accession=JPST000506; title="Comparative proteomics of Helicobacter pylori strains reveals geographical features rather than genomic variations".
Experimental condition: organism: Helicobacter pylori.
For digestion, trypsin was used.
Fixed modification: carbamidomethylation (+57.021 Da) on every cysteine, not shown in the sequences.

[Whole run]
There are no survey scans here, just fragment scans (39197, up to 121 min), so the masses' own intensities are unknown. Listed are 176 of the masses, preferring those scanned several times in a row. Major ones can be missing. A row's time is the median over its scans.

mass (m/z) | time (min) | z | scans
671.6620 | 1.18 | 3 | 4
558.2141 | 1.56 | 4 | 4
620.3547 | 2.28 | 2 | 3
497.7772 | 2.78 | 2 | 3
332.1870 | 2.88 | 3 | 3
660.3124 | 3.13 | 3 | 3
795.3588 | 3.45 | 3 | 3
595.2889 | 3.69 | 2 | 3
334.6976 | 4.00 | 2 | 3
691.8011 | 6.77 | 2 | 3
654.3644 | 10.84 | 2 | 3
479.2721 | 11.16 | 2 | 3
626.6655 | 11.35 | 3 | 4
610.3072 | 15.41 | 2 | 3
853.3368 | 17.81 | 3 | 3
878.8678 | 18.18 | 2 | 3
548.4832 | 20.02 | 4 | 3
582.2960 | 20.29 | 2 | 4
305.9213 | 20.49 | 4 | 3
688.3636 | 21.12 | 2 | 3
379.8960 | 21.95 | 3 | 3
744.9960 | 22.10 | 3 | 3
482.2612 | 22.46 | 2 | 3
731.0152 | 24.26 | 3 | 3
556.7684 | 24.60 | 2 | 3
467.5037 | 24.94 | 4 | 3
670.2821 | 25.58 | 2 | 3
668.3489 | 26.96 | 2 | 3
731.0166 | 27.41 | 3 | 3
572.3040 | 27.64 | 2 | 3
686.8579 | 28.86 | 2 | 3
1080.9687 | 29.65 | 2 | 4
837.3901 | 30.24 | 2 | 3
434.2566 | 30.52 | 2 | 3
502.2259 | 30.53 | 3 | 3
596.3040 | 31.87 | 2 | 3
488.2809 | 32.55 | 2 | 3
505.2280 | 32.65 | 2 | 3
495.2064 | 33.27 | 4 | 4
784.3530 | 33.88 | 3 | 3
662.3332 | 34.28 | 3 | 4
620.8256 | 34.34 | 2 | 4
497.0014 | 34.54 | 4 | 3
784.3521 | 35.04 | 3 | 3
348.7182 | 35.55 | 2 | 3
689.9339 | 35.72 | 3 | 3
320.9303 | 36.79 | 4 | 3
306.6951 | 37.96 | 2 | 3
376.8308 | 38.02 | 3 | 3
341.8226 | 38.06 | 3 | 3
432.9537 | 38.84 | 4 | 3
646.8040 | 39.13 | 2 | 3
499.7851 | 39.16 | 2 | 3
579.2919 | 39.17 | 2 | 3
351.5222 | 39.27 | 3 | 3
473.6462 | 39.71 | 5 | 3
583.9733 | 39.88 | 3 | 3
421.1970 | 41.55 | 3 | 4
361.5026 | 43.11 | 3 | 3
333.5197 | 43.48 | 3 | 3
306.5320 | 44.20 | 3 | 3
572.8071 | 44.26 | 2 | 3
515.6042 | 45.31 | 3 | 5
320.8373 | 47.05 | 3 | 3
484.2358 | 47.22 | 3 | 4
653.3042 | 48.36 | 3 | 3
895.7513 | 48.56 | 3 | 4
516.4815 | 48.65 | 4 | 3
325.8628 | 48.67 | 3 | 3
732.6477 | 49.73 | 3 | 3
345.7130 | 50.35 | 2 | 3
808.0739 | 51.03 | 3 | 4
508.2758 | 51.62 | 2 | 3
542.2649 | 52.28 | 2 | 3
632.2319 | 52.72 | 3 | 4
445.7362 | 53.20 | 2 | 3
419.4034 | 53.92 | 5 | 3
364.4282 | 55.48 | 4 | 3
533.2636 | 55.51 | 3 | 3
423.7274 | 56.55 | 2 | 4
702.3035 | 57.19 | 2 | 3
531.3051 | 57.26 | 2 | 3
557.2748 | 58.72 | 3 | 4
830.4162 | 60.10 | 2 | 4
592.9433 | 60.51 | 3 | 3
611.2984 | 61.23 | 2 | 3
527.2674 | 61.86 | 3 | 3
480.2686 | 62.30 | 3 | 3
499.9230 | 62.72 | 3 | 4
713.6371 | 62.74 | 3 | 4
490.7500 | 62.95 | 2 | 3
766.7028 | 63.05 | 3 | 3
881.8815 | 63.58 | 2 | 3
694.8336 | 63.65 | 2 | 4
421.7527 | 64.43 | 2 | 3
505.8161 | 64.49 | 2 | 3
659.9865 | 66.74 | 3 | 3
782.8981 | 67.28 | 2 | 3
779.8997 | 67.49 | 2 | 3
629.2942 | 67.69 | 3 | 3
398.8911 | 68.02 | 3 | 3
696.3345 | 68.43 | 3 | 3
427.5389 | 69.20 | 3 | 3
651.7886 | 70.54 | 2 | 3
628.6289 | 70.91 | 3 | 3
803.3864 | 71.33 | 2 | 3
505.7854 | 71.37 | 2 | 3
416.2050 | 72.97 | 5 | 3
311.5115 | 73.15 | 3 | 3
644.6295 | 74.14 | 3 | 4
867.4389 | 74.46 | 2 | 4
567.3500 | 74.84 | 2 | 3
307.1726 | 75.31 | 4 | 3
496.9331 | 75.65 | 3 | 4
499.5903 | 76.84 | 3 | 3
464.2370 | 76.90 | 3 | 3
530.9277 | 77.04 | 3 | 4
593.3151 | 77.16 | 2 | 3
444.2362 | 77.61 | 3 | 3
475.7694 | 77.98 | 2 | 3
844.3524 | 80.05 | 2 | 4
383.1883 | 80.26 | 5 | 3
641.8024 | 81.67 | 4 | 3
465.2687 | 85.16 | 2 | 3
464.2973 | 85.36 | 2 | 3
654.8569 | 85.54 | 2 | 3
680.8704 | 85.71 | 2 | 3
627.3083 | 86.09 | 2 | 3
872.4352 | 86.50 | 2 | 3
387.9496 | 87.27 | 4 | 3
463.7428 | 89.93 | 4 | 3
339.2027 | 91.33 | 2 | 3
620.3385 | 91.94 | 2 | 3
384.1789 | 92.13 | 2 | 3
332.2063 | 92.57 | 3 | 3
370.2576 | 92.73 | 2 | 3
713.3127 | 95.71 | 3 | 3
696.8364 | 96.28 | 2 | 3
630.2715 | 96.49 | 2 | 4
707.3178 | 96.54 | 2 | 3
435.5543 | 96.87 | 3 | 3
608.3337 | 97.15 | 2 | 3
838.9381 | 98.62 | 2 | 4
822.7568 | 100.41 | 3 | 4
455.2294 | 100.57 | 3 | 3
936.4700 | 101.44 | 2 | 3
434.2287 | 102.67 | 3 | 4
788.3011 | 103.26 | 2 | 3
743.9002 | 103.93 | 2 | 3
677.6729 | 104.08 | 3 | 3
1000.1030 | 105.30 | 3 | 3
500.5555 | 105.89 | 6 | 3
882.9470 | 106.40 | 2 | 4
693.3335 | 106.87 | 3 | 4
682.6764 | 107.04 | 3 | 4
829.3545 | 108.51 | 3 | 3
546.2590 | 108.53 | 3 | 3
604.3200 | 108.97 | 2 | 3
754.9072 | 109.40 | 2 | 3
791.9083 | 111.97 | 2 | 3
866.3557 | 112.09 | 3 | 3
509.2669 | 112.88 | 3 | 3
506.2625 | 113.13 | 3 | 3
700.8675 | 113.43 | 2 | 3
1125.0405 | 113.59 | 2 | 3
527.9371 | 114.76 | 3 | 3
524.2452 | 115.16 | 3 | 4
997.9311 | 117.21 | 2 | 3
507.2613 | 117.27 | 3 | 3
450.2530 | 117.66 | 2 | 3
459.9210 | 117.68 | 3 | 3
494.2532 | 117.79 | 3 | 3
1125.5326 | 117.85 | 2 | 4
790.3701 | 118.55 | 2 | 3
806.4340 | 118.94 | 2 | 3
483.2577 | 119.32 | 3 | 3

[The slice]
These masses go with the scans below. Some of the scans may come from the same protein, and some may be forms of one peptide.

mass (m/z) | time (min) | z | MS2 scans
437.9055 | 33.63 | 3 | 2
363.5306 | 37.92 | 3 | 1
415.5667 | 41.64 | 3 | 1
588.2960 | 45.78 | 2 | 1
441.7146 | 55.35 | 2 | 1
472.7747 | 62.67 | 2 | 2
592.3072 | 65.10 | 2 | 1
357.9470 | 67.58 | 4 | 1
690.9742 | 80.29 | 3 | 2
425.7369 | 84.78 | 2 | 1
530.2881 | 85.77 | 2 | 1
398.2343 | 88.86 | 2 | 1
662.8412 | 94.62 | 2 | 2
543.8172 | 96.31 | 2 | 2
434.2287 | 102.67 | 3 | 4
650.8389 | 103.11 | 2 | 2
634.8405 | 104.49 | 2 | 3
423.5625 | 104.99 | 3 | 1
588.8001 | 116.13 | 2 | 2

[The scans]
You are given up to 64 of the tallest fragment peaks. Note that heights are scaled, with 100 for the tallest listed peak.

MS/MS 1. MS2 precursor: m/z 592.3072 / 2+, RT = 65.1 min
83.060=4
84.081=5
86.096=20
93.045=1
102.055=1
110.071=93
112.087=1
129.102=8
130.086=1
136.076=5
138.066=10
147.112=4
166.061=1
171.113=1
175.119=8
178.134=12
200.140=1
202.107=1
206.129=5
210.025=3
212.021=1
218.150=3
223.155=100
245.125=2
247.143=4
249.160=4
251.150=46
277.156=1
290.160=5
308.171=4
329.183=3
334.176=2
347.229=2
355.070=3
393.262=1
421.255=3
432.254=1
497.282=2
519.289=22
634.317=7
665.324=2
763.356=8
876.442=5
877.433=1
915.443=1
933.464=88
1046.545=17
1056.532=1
Ranking:
1. HIGIEDSGISR: high
Source protein: Flagellar motor protein (BB413_06225, A0A024C633)
Fragment matches:
- imm. L/I, 86.096
- imm. E, 102.055
- imm. H, 110.071
- imm. R-NH3, 112.087
- int IG, 171.113
- y1, 175.119
- a2, 223.155
- y2-NH3, 245.125
- b2, 251.150
- b3-H2O, 290.160
- b3, 308.171
- a4, 393.262
- b4, 421.255
- y4, 432.254
- y5, 519.289
- y6, 634.317
- b6, 665.324
- y7, 763.356
- y8, 876.442
- y9-H2O, 915.443
- y9, 933.464
- y10, 1046.545

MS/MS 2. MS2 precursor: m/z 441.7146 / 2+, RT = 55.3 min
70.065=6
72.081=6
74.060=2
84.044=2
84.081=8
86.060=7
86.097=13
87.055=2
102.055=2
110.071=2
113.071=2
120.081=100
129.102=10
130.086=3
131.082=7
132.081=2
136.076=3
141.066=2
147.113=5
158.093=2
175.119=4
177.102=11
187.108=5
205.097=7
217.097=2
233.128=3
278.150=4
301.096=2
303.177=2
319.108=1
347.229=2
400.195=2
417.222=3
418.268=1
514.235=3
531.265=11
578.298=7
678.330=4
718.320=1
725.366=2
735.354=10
Ranking:
1. FGFNNQR: high
Source protein: Outer membrane beta-barrel protein HofD (hofD, A0A518YFP5)
Fragment matches:
- imm. Q-NH3, 84.044
- imm. N, 87.055
- imm. F, 120.081
- y1-NH3, 158.093
- y1, 175.119
- a2, 177.102
- b2, 205.097
- y2, 303.177
- y3-NH3, 400.195
- y3, 417.222
- y4-NH3, 514.235
- y4, 531.265
- y5, 678.330
- y6-NH3, 718.320
- y6, 735.354

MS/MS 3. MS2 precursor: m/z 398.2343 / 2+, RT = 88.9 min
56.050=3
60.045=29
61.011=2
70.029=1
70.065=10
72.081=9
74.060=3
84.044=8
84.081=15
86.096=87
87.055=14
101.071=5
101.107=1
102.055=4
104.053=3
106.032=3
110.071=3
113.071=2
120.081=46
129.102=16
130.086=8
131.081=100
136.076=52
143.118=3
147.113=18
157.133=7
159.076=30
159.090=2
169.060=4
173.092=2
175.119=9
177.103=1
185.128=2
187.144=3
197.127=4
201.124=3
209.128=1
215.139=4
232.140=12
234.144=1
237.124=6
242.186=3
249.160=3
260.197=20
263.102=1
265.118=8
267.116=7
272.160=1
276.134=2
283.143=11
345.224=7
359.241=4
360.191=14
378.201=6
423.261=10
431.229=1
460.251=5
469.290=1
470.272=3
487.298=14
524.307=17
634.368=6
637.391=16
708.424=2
Ranking:
1. SALTYLK: high
Source protein: 2,3-bisphosphoglycerate-independent phosphoglycerate mutase (gpmI, P56196)
Fragment matches:
- a1, 60.045
- imm. T, 74.060
- imm. K-NH3, 84.081
- imm. L/I, 86.096
- imm. K, 101.107
- y1-H2O, 129.102
- y1-NH3, 130.086
- a2, 131.081
- imm. Y, 136.076
- y1, 147.113
- int AL-CO, 157.133
- b2, 159.076
- int AL, 185.128
- int LT-CO, 187.144
- int LT-H2O, 197.127
- int LT, 215.139
- int TY-CO, 237.124
- y2-H2O, 242.186
- y2, 260.197
- int TY, 265.118
- b3, 272.160
- int LTY-H2O, 360.191
- int LTY, 378.201
- y3, 423.261
- y4, 524.307
- y5, 637.391
- y6, 708.424

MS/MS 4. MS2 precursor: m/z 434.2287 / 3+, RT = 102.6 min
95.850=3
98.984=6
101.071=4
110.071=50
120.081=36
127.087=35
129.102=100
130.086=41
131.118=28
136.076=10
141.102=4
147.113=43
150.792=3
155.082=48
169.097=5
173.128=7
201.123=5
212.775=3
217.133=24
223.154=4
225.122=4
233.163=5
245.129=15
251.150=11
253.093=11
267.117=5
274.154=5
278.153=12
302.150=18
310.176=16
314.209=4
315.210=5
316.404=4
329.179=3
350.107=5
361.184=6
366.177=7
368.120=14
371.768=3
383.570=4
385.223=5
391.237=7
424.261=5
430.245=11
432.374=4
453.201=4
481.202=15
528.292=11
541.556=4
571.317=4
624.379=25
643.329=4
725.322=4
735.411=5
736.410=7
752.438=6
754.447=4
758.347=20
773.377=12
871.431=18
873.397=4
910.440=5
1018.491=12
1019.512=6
Ranking:
1. KGPFIDDHLMK: high
Source protein: Small ribosomal subunit protein uS19 (rpsS, Q9ZJR7)
Fragment matches:
- imm. H, 110.071
- imm. F, 120.081
- y1-H2O, 129.102
- y1-NH3, 130.086
- y1, 147.113
- b2-NH3, 169.097
- y2, 278.153
- int GPF, 302.150
- int DHL, 366.177
- int DDH, 368.120
- y3, 391.237
- b4, 430.245
- int IDDH, 481.202
- y4, 528.292
- y5, 643.329
- int PFIDDH, 725.322
- y6, 758.347
- b7, 773.377
- y7, 871.431
- b8, 910.440
- y8, 1018.491

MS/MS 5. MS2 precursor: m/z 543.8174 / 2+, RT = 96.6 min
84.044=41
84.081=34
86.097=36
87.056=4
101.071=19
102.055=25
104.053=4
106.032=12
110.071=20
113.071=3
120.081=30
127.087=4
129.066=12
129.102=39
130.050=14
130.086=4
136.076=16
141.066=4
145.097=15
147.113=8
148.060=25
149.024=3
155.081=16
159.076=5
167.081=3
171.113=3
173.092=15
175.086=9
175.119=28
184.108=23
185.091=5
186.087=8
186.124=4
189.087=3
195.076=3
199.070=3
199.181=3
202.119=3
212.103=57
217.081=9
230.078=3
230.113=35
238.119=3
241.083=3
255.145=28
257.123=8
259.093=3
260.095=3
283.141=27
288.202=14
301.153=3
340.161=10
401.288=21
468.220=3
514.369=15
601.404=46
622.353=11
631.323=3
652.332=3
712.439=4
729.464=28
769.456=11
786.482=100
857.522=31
Ranking:
1. AGTAGQSLLIR: high
Source protein: Outer membrane beta-barrel protein HofB (hofB, A0AAW9KRG7)
Fragment matches:
- imm. Q-NH3, 84.044
- imm. L/I, 86.097
- a2, 101.071
- b2, 129.066
- int GT-H2O, 141.066
- int TA-CO, 145.097
- int TA-H2O, 155.081
- int GT, 159.076
- int TA, 173.092
- y1, 175.119
- int GQ, 186.087
- a3, 202.119
- b3-H2O, 212.103
- b3, 230.113
- int AGQ, 257.123
- b4-H2O, 283.141
- y2, 288.202
- b4, 301.153
- b5-H2O, 340.161
- y3, 401.288
- b6-H2O, 468.220
- y4, 514.369
- y5, 601.404
- y6-NH3, 712.439
- y6, 729.464
- y7-NH3, 769.456
- y7, 786.482
- y8, 857.522

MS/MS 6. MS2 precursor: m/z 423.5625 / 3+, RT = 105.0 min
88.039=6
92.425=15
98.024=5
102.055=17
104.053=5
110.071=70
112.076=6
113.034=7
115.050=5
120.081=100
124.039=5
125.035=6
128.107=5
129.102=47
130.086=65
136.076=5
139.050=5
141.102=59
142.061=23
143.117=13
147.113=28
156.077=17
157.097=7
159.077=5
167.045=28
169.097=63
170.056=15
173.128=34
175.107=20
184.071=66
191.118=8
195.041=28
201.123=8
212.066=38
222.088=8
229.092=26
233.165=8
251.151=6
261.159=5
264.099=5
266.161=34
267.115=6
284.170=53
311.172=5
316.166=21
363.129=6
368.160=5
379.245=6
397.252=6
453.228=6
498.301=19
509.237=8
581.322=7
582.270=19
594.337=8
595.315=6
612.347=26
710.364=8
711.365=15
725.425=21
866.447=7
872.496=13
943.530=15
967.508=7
Ranking:
1. NNPAFLNTIHK: high
Source protein: a variant or close relative of 2,3-bisphosphoglycerate-independent phosphoglycerate mutase (gpmI, P56196)
Fragment matches:
- imm. H, 110.071
- imm. F, 120.081
- y1-H2O, 129.102
- y1-NH3, 130.086
- int PA-CO, 141.102
- y1, 147.113
- int PA, 169.097
- b2-NH3, 212.066
- b2, 229.092
- int FL-CO, 233.165
- int IH, 251.151
- int FL, 261.159
- y2-H2O, 266.161
- y2, 284.170
- int PAF, 316.166
- y3-H2O, 379.245
- y3, 397.252
- y4, 498.301
- y5-H2O, 594.337
- y5-NH3, 595.315
- y5, 612.347
- y6, 725.425
- y7, 872.496
- y8, 943.530
- b9-H2O, 967.508

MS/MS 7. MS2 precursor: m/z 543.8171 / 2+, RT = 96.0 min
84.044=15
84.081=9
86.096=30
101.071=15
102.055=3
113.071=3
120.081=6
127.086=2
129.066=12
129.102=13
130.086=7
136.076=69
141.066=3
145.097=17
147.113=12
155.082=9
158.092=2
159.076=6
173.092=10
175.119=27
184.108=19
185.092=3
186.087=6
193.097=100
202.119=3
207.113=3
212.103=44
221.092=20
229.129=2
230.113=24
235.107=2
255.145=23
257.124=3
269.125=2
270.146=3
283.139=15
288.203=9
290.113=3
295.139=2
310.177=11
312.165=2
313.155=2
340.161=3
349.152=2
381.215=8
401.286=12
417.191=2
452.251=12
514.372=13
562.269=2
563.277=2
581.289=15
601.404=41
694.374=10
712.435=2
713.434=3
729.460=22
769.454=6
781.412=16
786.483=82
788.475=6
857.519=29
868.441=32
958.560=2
Same precursor as scan 5. Shared peaks include that scan's y1, y2, y3, y4, y5, y6, y7 and y8.
Ranking:
1. AGTAGQSLLIR: high
Source protein: Outer membrane beta-barrel protein HofB (hofB, A0AAW9KRG7)
Fragment matches:
- imm. Q-NH3, 84.044
- imm. L/I, 86.096
- a2, 101.071
- b2, 129.066
- int GT-H2O, 141.066
- int TA-CO, 145.097
- int TA-H2O, 155.082
- y1-NH3, 158.092
- int GT, 159.076
- int TA, 173.092
- y1, 175.119
- int GQ, 186.087
- a3, 202.119
- b3-H2O, 212.103
- b3, 230.113
- int AGQ, 257.124
- b4-H2O, 283.139
- y2, 288.203
- b5-H2O, 340.161
- y3, 401.286
- y4, 514.372
- y5, 601.404
- y6-NH3, 712.435
- y6, 729.460
- y7-NH3, 769.454
- b9-H2O, 781.412
- y7, 786.483
- y8, 857.519
- y9, 958.560
Further peaks fit a co-eluting peptide: GYSSLEAAYK (2+, m/z 544.77): y1 147.113, b2 221.092, y2 310.177, y3 381.215, y4 452.251, y5 581.289, y6 694.374, y8 868.441

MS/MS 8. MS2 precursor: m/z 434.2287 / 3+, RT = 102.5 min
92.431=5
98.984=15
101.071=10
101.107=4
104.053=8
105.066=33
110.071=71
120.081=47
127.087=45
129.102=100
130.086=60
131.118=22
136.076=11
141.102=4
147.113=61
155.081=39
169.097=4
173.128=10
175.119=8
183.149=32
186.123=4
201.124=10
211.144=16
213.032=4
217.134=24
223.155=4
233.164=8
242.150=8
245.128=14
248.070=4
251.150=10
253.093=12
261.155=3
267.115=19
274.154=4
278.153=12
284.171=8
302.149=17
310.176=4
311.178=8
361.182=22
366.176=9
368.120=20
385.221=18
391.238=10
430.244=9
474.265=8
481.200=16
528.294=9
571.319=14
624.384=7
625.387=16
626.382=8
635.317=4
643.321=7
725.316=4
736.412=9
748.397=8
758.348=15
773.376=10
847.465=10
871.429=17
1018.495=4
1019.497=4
The same precursor as scan 4 and at about the same time. Recurring here: that scan's y1, y2, y3, y4, y5, y6, y7 and y8.
Ranking:
1. KGPFIDDHLMK: high
Source protein: Small ribosomal subunit protein uS19 (rpsS, Q9ZJR7)
Fragment matches:
- a1, 101.107
- imm. M, 104.053
- imm. H, 110.071
- imm. F, 120.081
- y1-H2O, 129.102
- y1-NH3, 130.086
- y1, 147.113
- b2-NH3, 169.097
- b2, 186.123
- y2, 278.153
- int GPF, 302.149
- int DHL, 366.176
- int DDH, 368.120
- y3, 391.238
- b4, 430.244
- int IDDH, 481.200
- y4, 528.294
- y5, 643.321
- y6, 758.348
- b7, 773.376
- y7, 871.429
- y8, 1018.495
- y8 13C, 1019.497

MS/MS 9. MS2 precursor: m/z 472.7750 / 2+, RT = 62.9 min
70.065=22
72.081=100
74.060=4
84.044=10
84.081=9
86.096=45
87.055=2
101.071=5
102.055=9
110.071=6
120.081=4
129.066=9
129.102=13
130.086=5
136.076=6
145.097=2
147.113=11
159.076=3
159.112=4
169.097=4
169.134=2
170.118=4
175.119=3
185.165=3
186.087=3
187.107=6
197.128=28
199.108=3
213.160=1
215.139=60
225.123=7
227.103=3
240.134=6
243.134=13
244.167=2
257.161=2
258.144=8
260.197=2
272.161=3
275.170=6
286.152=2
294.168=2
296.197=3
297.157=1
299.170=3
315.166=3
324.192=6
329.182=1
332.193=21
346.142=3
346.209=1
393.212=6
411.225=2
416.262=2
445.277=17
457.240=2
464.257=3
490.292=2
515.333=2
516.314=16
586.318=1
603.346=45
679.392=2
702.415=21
Ranking:
1. EIVSALGQK: high
Source protein: 2,3-bisphosphoglycerate-independent phosphoglycerate mutase (gpmI, P56196)
Fragment matches:
- imm. V, 72.081
- imm. E-H2O, 84.044
- imm. K-NH3, 84.081
- imm. L/I, 86.096
- imm. Q, 101.071
- a1, 102.055
- y1-H2O, 129.102
- y1-NH3, 130.086
- y1, 147.113
- int SA, 159.076
- int VS-CO, 159.112
- int VS-H2O, 169.097
- int IV-CO, 185.165
- int GQ, 186.087
- int VS, 187.107
- int IV, 213.160
- a2, 215.139
- b2-H2O, 225.123
- b2, 243.134
- y2-H2O, 257.161
- y2-NH3, 258.144
- int SAL, 272.161
- y2, 275.170
- int LGQ, 299.170
- y3-NH3, 315.166
- b3-H2O, 324.192
- int SALG, 329.182
- y3, 332.193
- b4-H2O, 411.225
- y4, 445.277
- parent-NH3^2, 464.257
- y5, 516.314
- y6-NH3, 586.318
- y6, 603.346
- y7, 702.415

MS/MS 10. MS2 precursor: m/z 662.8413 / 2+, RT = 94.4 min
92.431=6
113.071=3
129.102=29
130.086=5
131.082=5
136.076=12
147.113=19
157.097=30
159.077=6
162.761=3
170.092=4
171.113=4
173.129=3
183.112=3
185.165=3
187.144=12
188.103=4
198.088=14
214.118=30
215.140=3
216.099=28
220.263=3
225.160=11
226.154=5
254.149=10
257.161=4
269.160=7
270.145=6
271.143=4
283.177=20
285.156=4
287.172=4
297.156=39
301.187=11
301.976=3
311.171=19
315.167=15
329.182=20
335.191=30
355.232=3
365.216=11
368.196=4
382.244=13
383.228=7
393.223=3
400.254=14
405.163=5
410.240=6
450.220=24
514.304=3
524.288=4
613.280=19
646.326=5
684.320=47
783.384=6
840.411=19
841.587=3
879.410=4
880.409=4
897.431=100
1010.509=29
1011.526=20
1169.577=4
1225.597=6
Ranking:
1. VGGTIGGVAYDSTK: high
Source protein: Outer membrane beta-barrel protein HofB (hofB, A0AAW9KRG7)
Fragment matches:
- a2, 129.102
- y1-NH3, 130.086
- int GT-CO, 131.082
- imm. Y, 136.076
- y1, 147.113
- b2, 157.097
- int GT, 159.077
- int IG, 171.113
- int TI-CO, 187.144
- int GGT-H2O, 198.088
- b3, 214.118
- int TI, 215.140
- int GGT, 216.099
- int GGVA, 285.156
- a4, 287.172
- b4-H2O, 297.156
- b4, 315.167
- int GGTI, 329.182
- y3, 335.191
- b5-H2O, 410.240
- y4, 450.220
- b7-H2O, 524.288
- y5, 613.280
- y6, 684.320
- y7, 783.384
- y8, 840.411
- y9-H2O, 879.410
- y9-NH3, 880.409
- y9, 897.431
- y10, 1010.509
- y13, 1225.597

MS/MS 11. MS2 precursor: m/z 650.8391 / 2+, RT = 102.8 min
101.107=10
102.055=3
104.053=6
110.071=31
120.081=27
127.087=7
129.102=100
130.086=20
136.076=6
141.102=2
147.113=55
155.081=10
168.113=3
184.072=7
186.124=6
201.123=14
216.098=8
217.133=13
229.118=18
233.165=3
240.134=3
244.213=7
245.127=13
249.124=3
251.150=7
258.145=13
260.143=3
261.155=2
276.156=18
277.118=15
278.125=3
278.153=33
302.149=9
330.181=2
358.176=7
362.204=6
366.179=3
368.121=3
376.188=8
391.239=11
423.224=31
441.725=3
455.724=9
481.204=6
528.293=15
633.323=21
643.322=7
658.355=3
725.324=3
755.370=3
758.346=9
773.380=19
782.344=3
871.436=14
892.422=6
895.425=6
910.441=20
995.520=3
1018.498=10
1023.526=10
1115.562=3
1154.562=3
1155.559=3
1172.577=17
The same neutral mass as scan 4, in a different charge state and at about the same time. Shared peaks include scan 4's y1, y2, y3, y4, y5, y6, y7 and y8.
Ranking:
1. KGPFIDDHLMK: high
Source protein: Small ribosomal subunit protein uS19 (rpsS, Q9ZJR7)
Fragment matches:
- a1, 101.107
- imm. M, 104.053
- imm. H, 110.071
- imm. F, 120.081
- int GP-CO, 127.087
- y1-H2O, 129.102
- y1-NH3, 130.086
- y1, 147.113
- int GP, 155.081
- b2-H2O, 168.113
- b2, 186.124
- int ID-CO, 201.123
- int PF-CO, 217.133
- int ID, 229.118
- int PF, 245.127
- int HL, 251.150
- y2-H2O, 260.143
- y2, 278.153
- int GPF, 302.149
- int DHL, 366.179
- int DDH, 368.121
- int FID, 376.188
- y3, 391.239
- b8^2, 455.724
- int IDDH, 481.204
- y4, 528.293
- y5, 643.322
- b6, 658.355
- int PFIDDH, 725.324
- b7-H2O, 755.370
- y6, 758.346
- b7, 773.380
- y7, 871.436
- b8-H2O, 892.422
- b8, 910.441
- y8, 1018.498
- b9, 1023.526
- y9, 1115.562
- b10, 1154.562
- y10-NH3, 1155.559
- y10, 1172.577

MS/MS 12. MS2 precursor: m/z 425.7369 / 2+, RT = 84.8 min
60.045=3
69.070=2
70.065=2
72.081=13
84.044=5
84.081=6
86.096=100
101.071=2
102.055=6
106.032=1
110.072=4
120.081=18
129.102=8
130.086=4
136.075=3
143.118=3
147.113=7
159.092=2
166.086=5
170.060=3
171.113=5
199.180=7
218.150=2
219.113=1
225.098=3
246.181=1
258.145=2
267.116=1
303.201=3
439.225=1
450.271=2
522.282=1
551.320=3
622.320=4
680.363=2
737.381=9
Ranking:
1. LGETFGVK: high
Source protein: Pseudaminic acid synthase (pseI, A0AAE7P5X6)
Fragment matches:
- imm. V, 72.081
- imm. E-H2O, 84.044
- imm. K-NH3, 84.081
- imm. L/I, 86.096
- imm. E, 102.055
- imm. F, 120.081
- y1-H2O, 129.102
- y1-NH3, 130.086
- a2, 143.118
- y1, 147.113
- b2, 171.113
- y2, 246.181
- y3, 303.201
- y4, 450.271
- y5, 551.320
- y6, 680.363
- y7, 737.381

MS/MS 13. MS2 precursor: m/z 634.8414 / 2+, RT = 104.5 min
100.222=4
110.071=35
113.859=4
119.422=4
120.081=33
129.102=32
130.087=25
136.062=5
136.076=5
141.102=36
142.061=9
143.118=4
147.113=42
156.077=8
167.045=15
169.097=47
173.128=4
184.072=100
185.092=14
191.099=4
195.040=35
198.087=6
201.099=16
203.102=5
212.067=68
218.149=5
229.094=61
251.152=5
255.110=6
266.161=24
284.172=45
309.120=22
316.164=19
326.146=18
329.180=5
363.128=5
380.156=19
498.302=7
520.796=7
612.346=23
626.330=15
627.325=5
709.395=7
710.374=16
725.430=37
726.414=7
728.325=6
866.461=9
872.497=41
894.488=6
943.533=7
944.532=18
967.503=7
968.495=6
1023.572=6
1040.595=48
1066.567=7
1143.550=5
The same neutral mass as scan 6, in a different charge state and at about the same time. Recurring here: that scan's b2, y1, y2, y4, y5, y6, y7 and y8.
Ranking:
1. NNPAFLNTIHK: high
Source protein: a variant or close relative of 2,3-bisphosphoglycerate-independent phosphoglycerate mutase (gpmI, P56196)
Fragment matches:
- imm. H, 110.071
- imm. F, 120.081
- y1-H2O, 129.102
- y1-NH3, 130.087
- int PA-CO, 141.102
- y1, 147.113
- int PA, 169.097
- a2, 201.099
- b2-NH3, 212.067
- b2, 229.094
- int IH, 251.152
- y2-H2O, 266.161
- y2, 284.172
- b3-NH3, 309.120
- int PAF, 316.164
- b3, 326.146
- int LNT, 329.180
- b4-NH3, 380.156
- y4, 498.302
- y9^2, 520.796
- y5, 612.346
- parent-NH3^2, 626.330
- y6, 725.430
- y7, 872.497
- y8, 943.533
- b9-H2O, 967.503
- b9-NH3, 968.495
- y9-NH3, 1023.572
- y9, 1040.595

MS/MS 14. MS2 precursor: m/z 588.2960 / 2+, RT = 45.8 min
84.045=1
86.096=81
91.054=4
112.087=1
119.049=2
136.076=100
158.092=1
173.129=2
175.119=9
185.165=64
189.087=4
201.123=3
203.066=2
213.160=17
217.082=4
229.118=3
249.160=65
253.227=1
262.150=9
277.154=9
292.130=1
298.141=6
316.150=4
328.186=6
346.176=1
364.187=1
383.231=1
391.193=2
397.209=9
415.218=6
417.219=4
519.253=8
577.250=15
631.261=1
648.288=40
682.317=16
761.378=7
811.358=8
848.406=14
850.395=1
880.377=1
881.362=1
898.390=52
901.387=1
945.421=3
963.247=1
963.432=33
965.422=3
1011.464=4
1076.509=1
Ranking:
1. VIDSIACGNAR: high
Source protein: Outer membrane beta-barrel protein HofB (hofB, A0AAW9KRG7)
Fragment matches:
- imm. L/I, 86.096
- imm. R-NH3, 112.087
- y1-NH3, 158.092
- int SI-CO, 173.129
- y1, 175.119
- a2, 185.165
- int SI, 201.123
- int DS, 203.066
- b2, 213.160
- int ID, 229.118
- int IDS-H2O, 298.141
- int IDS, 316.150
- b3, 328.186
- b4-H2O, 397.209
- b4, 415.218
- y4, 417.219
- y5, 577.250
- y6-NH3, 631.261
- y6, 648.288
- y7, 761.378
- y8, 848.406
- y9-H2O, 945.421
- y9, 963.432
- y10, 1076.509

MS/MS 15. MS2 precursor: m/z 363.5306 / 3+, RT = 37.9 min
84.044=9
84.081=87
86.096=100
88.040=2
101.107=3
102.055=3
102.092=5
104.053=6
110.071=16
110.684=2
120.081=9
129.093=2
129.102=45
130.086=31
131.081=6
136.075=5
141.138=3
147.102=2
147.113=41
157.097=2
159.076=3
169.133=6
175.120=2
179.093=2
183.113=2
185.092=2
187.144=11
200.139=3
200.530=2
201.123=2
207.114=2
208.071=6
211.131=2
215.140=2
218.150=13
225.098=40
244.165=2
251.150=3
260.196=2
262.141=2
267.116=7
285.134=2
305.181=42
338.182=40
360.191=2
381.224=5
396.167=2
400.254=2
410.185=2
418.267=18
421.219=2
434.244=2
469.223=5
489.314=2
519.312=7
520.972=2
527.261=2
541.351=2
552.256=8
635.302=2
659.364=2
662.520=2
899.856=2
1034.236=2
Ranking:
1. SHLMTTLSAK: high
Source protein: Outer membrane beta-barrel protein HofB (hofB, A0AAW9KRG7)
Fragment matches:
- imm. K-NH3, 84.081
- imm. L/I, 86.096
- imm. K, 101.107
- imm. M, 104.053
- imm. H, 110.071
- y1-H2O, 129.102
- y1-NH3, 130.086
- int SA-CO, 131.081
- y1, 147.113
- int SA, 159.076
- int TL-CO, 187.144
- y2-H2O, 200.139
- y2-NH3, 201.123
- int TL, 215.140
- y2, 218.150
- b2, 225.098
- int HL, 251.150
- y3, 305.181
- b3, 338.182
- y4-H2O, 400.254
- y4, 418.267
- b4, 469.223
- y5, 519.312
- b5-H2O, 552.256

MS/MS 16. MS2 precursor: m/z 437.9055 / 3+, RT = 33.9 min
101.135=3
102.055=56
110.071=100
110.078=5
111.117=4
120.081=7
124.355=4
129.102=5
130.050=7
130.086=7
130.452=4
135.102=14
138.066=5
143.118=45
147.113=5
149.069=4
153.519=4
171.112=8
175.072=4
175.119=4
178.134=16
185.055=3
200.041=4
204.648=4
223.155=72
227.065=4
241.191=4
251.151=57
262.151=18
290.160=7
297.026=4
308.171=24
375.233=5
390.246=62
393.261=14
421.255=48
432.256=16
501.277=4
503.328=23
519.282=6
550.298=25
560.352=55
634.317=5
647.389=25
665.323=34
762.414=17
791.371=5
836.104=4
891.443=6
Against scan 1, the neutral mass is about 128.09 Da heavier. The peaks in common include that scan's b2, b3, b4 and b6. Shifted by that mass: scan 1's y4 to 560.352 (y5 here), y5 to 647.389 (y6 here), y6 to 762.414 (y7 here), y7 to 891.443 (y8 here).
Ranking:
1. HIGIEDSGISRK: high
Source protein: Flagellar motor protein (BB413_06225, A0A024C633)
Fragment matches:
- imm. E, 102.055
- imm. H, 110.071
- y1-H2O, 129.102
- y1-NH3, 130.086
- int IG-CO, 143.118
- y1, 147.113
- int IG, 171.112
- a2, 223.155
- b2, 251.151
- b3-H2O, 290.160
- b3, 308.171
- y3, 390.246
- a4, 393.261
- b4, 421.255
- y4, 503.328
- b5, 550.298
- y5, 560.352
- y6, 647.389
- b6, 665.323
- y7, 762.414
- b8-H2O, 791.371
- y8, 891.443

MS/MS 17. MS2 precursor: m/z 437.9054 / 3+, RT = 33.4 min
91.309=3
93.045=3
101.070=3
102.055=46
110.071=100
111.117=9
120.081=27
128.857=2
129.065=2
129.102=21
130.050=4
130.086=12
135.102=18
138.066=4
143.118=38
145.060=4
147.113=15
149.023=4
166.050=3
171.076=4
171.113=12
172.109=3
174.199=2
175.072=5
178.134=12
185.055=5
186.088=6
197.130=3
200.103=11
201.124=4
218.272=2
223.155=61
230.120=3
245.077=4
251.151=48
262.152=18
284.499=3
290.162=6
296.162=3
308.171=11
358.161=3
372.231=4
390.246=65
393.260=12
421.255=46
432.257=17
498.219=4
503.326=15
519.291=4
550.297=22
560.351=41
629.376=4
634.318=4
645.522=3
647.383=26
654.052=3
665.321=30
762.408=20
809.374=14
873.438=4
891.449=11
The same precursor as scan 16. Shared peaks include that scan's b6, y1, y3, y4, y5, y6, y7 and y8.
Ranking:
1. HIGIEDSGISRK: high
Source protein: Flagellar motor protein (BB413_06225, A0A024C633)
Fragment matches:
- imm. E, 102.055
- imm. H, 110.071
- y1-H2O, 129.102
- y1-NH3, 130.086
- int IG-CO, 143.118
- int SG, 145.060
- y1, 147.113
- int IG, 171.113
- int IS, 201.124
- a2, 223.155
- int ED, 245.077
- b2, 251.151
- b3-H2O, 290.162
- b3, 308.171
- int IED, 358.161
- y3-H2O, 372.231
- y3, 390.246
- a4, 393.260
- b4, 421.255
- y4, 503.326
- b5, 550.297
- y5, 560.351
- y6-H2O, 629.376
- y6, 647.383
- b6, 665.321
- y7, 762.408
- b8, 809.374
- y8-H2O, 873.438
- y8, 891.449

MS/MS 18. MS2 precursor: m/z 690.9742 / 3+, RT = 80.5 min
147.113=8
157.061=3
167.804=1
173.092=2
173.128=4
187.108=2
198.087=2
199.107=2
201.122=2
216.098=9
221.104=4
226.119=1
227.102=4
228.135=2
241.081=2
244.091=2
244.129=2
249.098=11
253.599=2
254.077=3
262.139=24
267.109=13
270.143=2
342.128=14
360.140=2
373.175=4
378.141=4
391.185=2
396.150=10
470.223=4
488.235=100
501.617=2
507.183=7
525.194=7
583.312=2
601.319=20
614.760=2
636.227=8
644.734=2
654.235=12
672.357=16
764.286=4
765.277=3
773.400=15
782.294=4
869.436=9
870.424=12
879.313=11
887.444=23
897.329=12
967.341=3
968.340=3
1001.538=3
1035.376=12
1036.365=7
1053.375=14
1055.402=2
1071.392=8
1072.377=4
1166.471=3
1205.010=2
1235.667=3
Ranking:
1. EHEEEQDSSLNTALPEDK: high
Source protein: Flagellar motor protein (BB413_06225, A0A024C633)
Fragment matches:
- y1, 147.113
- int TA, 173.092
- int SL-CO, 173.128
- int NT-H2O, 198.087
- int PE-CO, 199.107
- int SL, 201.122
- int NT, 216.098
- int PE, 227.102
- int LN, 228.135
- int QD, 244.091
- y2-H2O, 244.129
- b2-H2O, 249.098
- y2, 262.139
- b2, 267.109
- int PED, 342.128
- y3-H2O, 373.175
- b3-H2O, 378.141
- y3, 391.185
- b3, 396.150
- y4-H2O, 470.223
- y4, 488.235
- b4-H2O, 507.183
- b4, 525.194
- y5-H2O, 583.312
- y5, 601.319
- b5-H2O, 636.227
- b5, 654.235
- y6, 672.357
- b6-H2O, 764.286
- y7, 773.400
- b6, 782.294
- y8-H2O, 869.436
- y8-NH3, 870.424
- b7-H2O, 879.313
- y8, 887.444
- b7, 897.329
- b9-H2O, 1053.375
- b9, 1071.392

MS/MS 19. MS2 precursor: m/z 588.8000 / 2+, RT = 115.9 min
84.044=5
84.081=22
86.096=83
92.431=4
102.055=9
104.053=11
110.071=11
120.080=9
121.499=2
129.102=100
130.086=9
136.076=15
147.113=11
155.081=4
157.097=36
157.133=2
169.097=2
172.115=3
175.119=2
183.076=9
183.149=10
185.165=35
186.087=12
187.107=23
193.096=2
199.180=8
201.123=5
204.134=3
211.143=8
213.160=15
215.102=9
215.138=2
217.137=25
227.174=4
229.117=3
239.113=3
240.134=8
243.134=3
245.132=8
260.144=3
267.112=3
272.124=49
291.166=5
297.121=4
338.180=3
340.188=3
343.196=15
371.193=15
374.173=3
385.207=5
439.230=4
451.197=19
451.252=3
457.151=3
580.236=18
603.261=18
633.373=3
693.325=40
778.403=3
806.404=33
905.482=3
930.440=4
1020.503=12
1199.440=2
Ranking:
1. GVDVIIECSGK: low
2. GVDVILECSGK: low
Source protein: Glyceraldehyde-3-phosphate dehydrogenase (gapA, P55971)
Fragment matches under the best match:
- imm. E-H2O, 84.044
- imm. K-NH3, 84.081
- imm. L/I, 86.096
- imm. E, 102.055
- a2, 129.102
- y1-NH3, 130.086
- y1, 147.113
- b2, 157.097
- int VI-CO, 185.165
- y2-NH3, 187.107
- int II-CO, 199.180
- y2, 204.134
- int VI, 213.160
- int VD, 215.102
- int IE-CO, 215.138
- int II, 227.174
- int IE, 243.134
- b3, 272.124
- y3, 291.166
- a4, 343.196
- b4, 371.193
- y4, 451.197
- y5, 580.236
- y6, 693.325
- y7, 806.404
- y8, 905.482
- y9, 1020.503

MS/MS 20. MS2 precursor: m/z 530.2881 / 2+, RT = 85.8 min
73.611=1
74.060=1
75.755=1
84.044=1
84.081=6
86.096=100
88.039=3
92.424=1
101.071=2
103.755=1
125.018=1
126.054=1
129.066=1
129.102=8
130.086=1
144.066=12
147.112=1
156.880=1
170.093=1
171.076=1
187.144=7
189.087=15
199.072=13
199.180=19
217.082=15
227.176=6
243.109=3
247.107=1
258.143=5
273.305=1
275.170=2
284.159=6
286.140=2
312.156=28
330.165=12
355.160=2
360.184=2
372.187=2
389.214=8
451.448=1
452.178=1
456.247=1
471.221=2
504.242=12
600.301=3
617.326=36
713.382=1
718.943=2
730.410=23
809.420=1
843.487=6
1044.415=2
Ranking:
1. DTLILDNQK: high
Source protein: Flagellar motor protein (BB413_06225, A0A024C633)
Fragment matches:
- imm. T, 74.060
- imm. Q-NH3, 84.044
- imm. K-NH3, 84.081
- imm. L/I, 86.096
- a1, 88.039
- imm. Q, 101.071
- y1-H2O, 129.102
- y1-NH3, 130.086
- y1, 147.112
- a2, 189.087
- b2-H2O, 199.072
- int LI-CO, 199.180
- b2, 217.082
- int LI, 227.176
- int NQ, 243.109
- y2-NH3, 258.143
- y2, 275.170
- b3-H2O, 312.156
- b3, 330.165
- y3-NH3, 372.187
- y3, 389.214
- int ILDN, 456.247
- int LDNQ, 471.221
- y4, 504.242
- y5-NH3, 600.301
- y5, 617.326
- y6-NH3, 713.382
- y6, 730.410
- y7, 843.487

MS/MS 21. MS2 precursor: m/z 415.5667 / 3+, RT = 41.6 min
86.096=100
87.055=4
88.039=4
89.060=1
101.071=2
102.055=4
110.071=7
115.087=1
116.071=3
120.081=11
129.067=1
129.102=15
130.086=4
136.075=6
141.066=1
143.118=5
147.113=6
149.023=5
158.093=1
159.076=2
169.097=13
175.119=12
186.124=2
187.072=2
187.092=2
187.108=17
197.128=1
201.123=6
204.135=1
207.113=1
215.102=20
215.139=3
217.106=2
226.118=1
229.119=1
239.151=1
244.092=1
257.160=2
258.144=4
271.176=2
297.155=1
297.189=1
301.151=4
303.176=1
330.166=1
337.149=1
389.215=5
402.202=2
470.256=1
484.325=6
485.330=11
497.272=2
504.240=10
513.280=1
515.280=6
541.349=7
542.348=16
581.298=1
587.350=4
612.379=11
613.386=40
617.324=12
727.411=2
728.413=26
Compared with scan 20, this peptide measures about 185.12 Da heavier. Recurring here: that scan's y1, y3, y4 and y5. Shifted by that mass: scan 20's b2 to 402.202 (b4 here), b3 to 515.280 (b5 here).
Ranking:
1. GKDTLILDNQK: high
Source protein: Flagellar motor protein (BB413_06225, A0A024C633)
Fragment matches:
- imm. L/I, 86.096
- imm. N, 87.055
- imm. D, 88.039
- imm. Q, 101.071
- y1-H2O, 129.102
- y1-NH3, 130.086
- y1, 147.113
- b2-NH3, 169.097
- b2, 186.124
- y2-H2O, 257.160
- b5^2, 258.144
- b3, 301.151
- int DTL, 330.166
- y3, 389.215
- b4, 402.202
- b5-H2O, 497.272
- y4, 504.240
- b5, 515.280
- y5, 617.324

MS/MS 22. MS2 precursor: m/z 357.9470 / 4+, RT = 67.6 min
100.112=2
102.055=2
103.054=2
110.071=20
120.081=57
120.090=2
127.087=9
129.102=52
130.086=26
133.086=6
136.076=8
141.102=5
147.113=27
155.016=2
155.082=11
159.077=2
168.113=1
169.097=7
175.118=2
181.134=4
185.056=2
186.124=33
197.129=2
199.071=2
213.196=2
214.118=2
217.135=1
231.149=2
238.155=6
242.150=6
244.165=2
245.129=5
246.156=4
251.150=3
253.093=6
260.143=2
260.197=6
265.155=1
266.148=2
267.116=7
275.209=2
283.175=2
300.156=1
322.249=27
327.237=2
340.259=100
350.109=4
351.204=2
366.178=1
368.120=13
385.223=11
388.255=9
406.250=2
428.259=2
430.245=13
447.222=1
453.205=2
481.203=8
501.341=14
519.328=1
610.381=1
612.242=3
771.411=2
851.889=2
Compared with scan 4, this peptide measures about 128.09 Da heavier. Recurring here: scan 4's b4 and y1. Moved by the same mass: scan 4's y2 to 406.250 (y3 here), y3 to 519.328 (y4 here), y5 to 771.411 (y6 here).
Ranking:
1. KGPFIDDHLMKK: high
Source protein: Small ribosomal subunit protein uS19 (rpsS, Q9ZJR7)
Fragment matches:
- imm. H, 110.071
- imm. F, 120.081
- y1-H2O, 129.102
- y1-NH3, 130.086
- b3-H2O^2, 133.086
- y1, 147.113
- b2-H2O, 168.113
- b2-NH3, 169.097
- b2, 186.124
- b3-NH3, 266.148
- y2, 275.209
- b3, 283.175
- int DHL, 366.178
- int DDH, 368.120
- y3, 406.250
- b4, 430.245
- int IDDH, 481.203
- y4, 519.328
- y6, 771.411

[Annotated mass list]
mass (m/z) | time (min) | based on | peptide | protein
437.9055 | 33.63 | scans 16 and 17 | HIGIEDSGISRK | Flagellar motor protein (A0A024C633)
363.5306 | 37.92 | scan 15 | SHLMTTLSAK | hofB
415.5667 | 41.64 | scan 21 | GKDTLILDNQK | Flagellar motor protein (A0A024C633)
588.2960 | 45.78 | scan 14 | VIDSIACGNAR | hofB
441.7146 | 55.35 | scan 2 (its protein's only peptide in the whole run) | FGFNNQR | hofD (rests on one peptide)
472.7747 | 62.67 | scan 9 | EIVSALGQK | gpmI
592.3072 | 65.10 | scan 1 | HIGIEDSGISR | Flagellar motor protein (A0A024C633)
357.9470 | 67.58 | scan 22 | KGPFIDDHLMKK | rpsS
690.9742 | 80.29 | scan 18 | EHEEEQDSSLNTALPEDK | Flagellar motor protein (A0A024C633)
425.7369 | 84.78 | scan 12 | LGETFGVK | pseI
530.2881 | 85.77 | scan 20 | DTLILDNQK | Flagellar motor protein (A0A024C633)
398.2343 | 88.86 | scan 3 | SALTYLK | gpmI
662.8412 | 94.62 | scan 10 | VGGTIGGVAYDSTK | hofB
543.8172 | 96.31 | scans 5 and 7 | AGTAGQSLLIR | hofB
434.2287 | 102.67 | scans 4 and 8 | KGPFIDDHLMK | rpsS
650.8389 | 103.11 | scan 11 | KGPFIDDHLMK | rpsS
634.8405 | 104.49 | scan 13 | NNPAFLNTIHK | a variant or close relative of gpmI
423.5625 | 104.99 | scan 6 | NNPAFLNTIHK | a variant or close relative of gpmI
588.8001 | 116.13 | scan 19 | GVDVIIECSGK (I or L uncertain) | gapA

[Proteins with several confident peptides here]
- Scans 1, 16, 17, 18, 20 and 21: 5 peptides of Flagellar motor protein (BB413_06225, A0A024C633). These scans cover residues 59-76, 139-150 and 177-187 of its 195 residues.
- Scans 3, 6, 9 and 13: 3 peptides of 2,3-bisphosphoglycerate-independent phosphoglycerate mutase (gpmI, P56196) or of its close relatives.
- Scans 4, 8, 11 and 22: 2 peptides of Small ribosomal subunit protein uS19 (rpsS, Q9ZJR7). These scans cover residues 7-18 of its 93 residues.
- Scans 5, 7, 10, 14 and 15: 4 peptides of Outer membrane beta-barrel protein HofB (hofB, A0AAW9KRG7). These scans cover residues 89-102, 144-154, 322-332 and 469-478 of its 479 residues.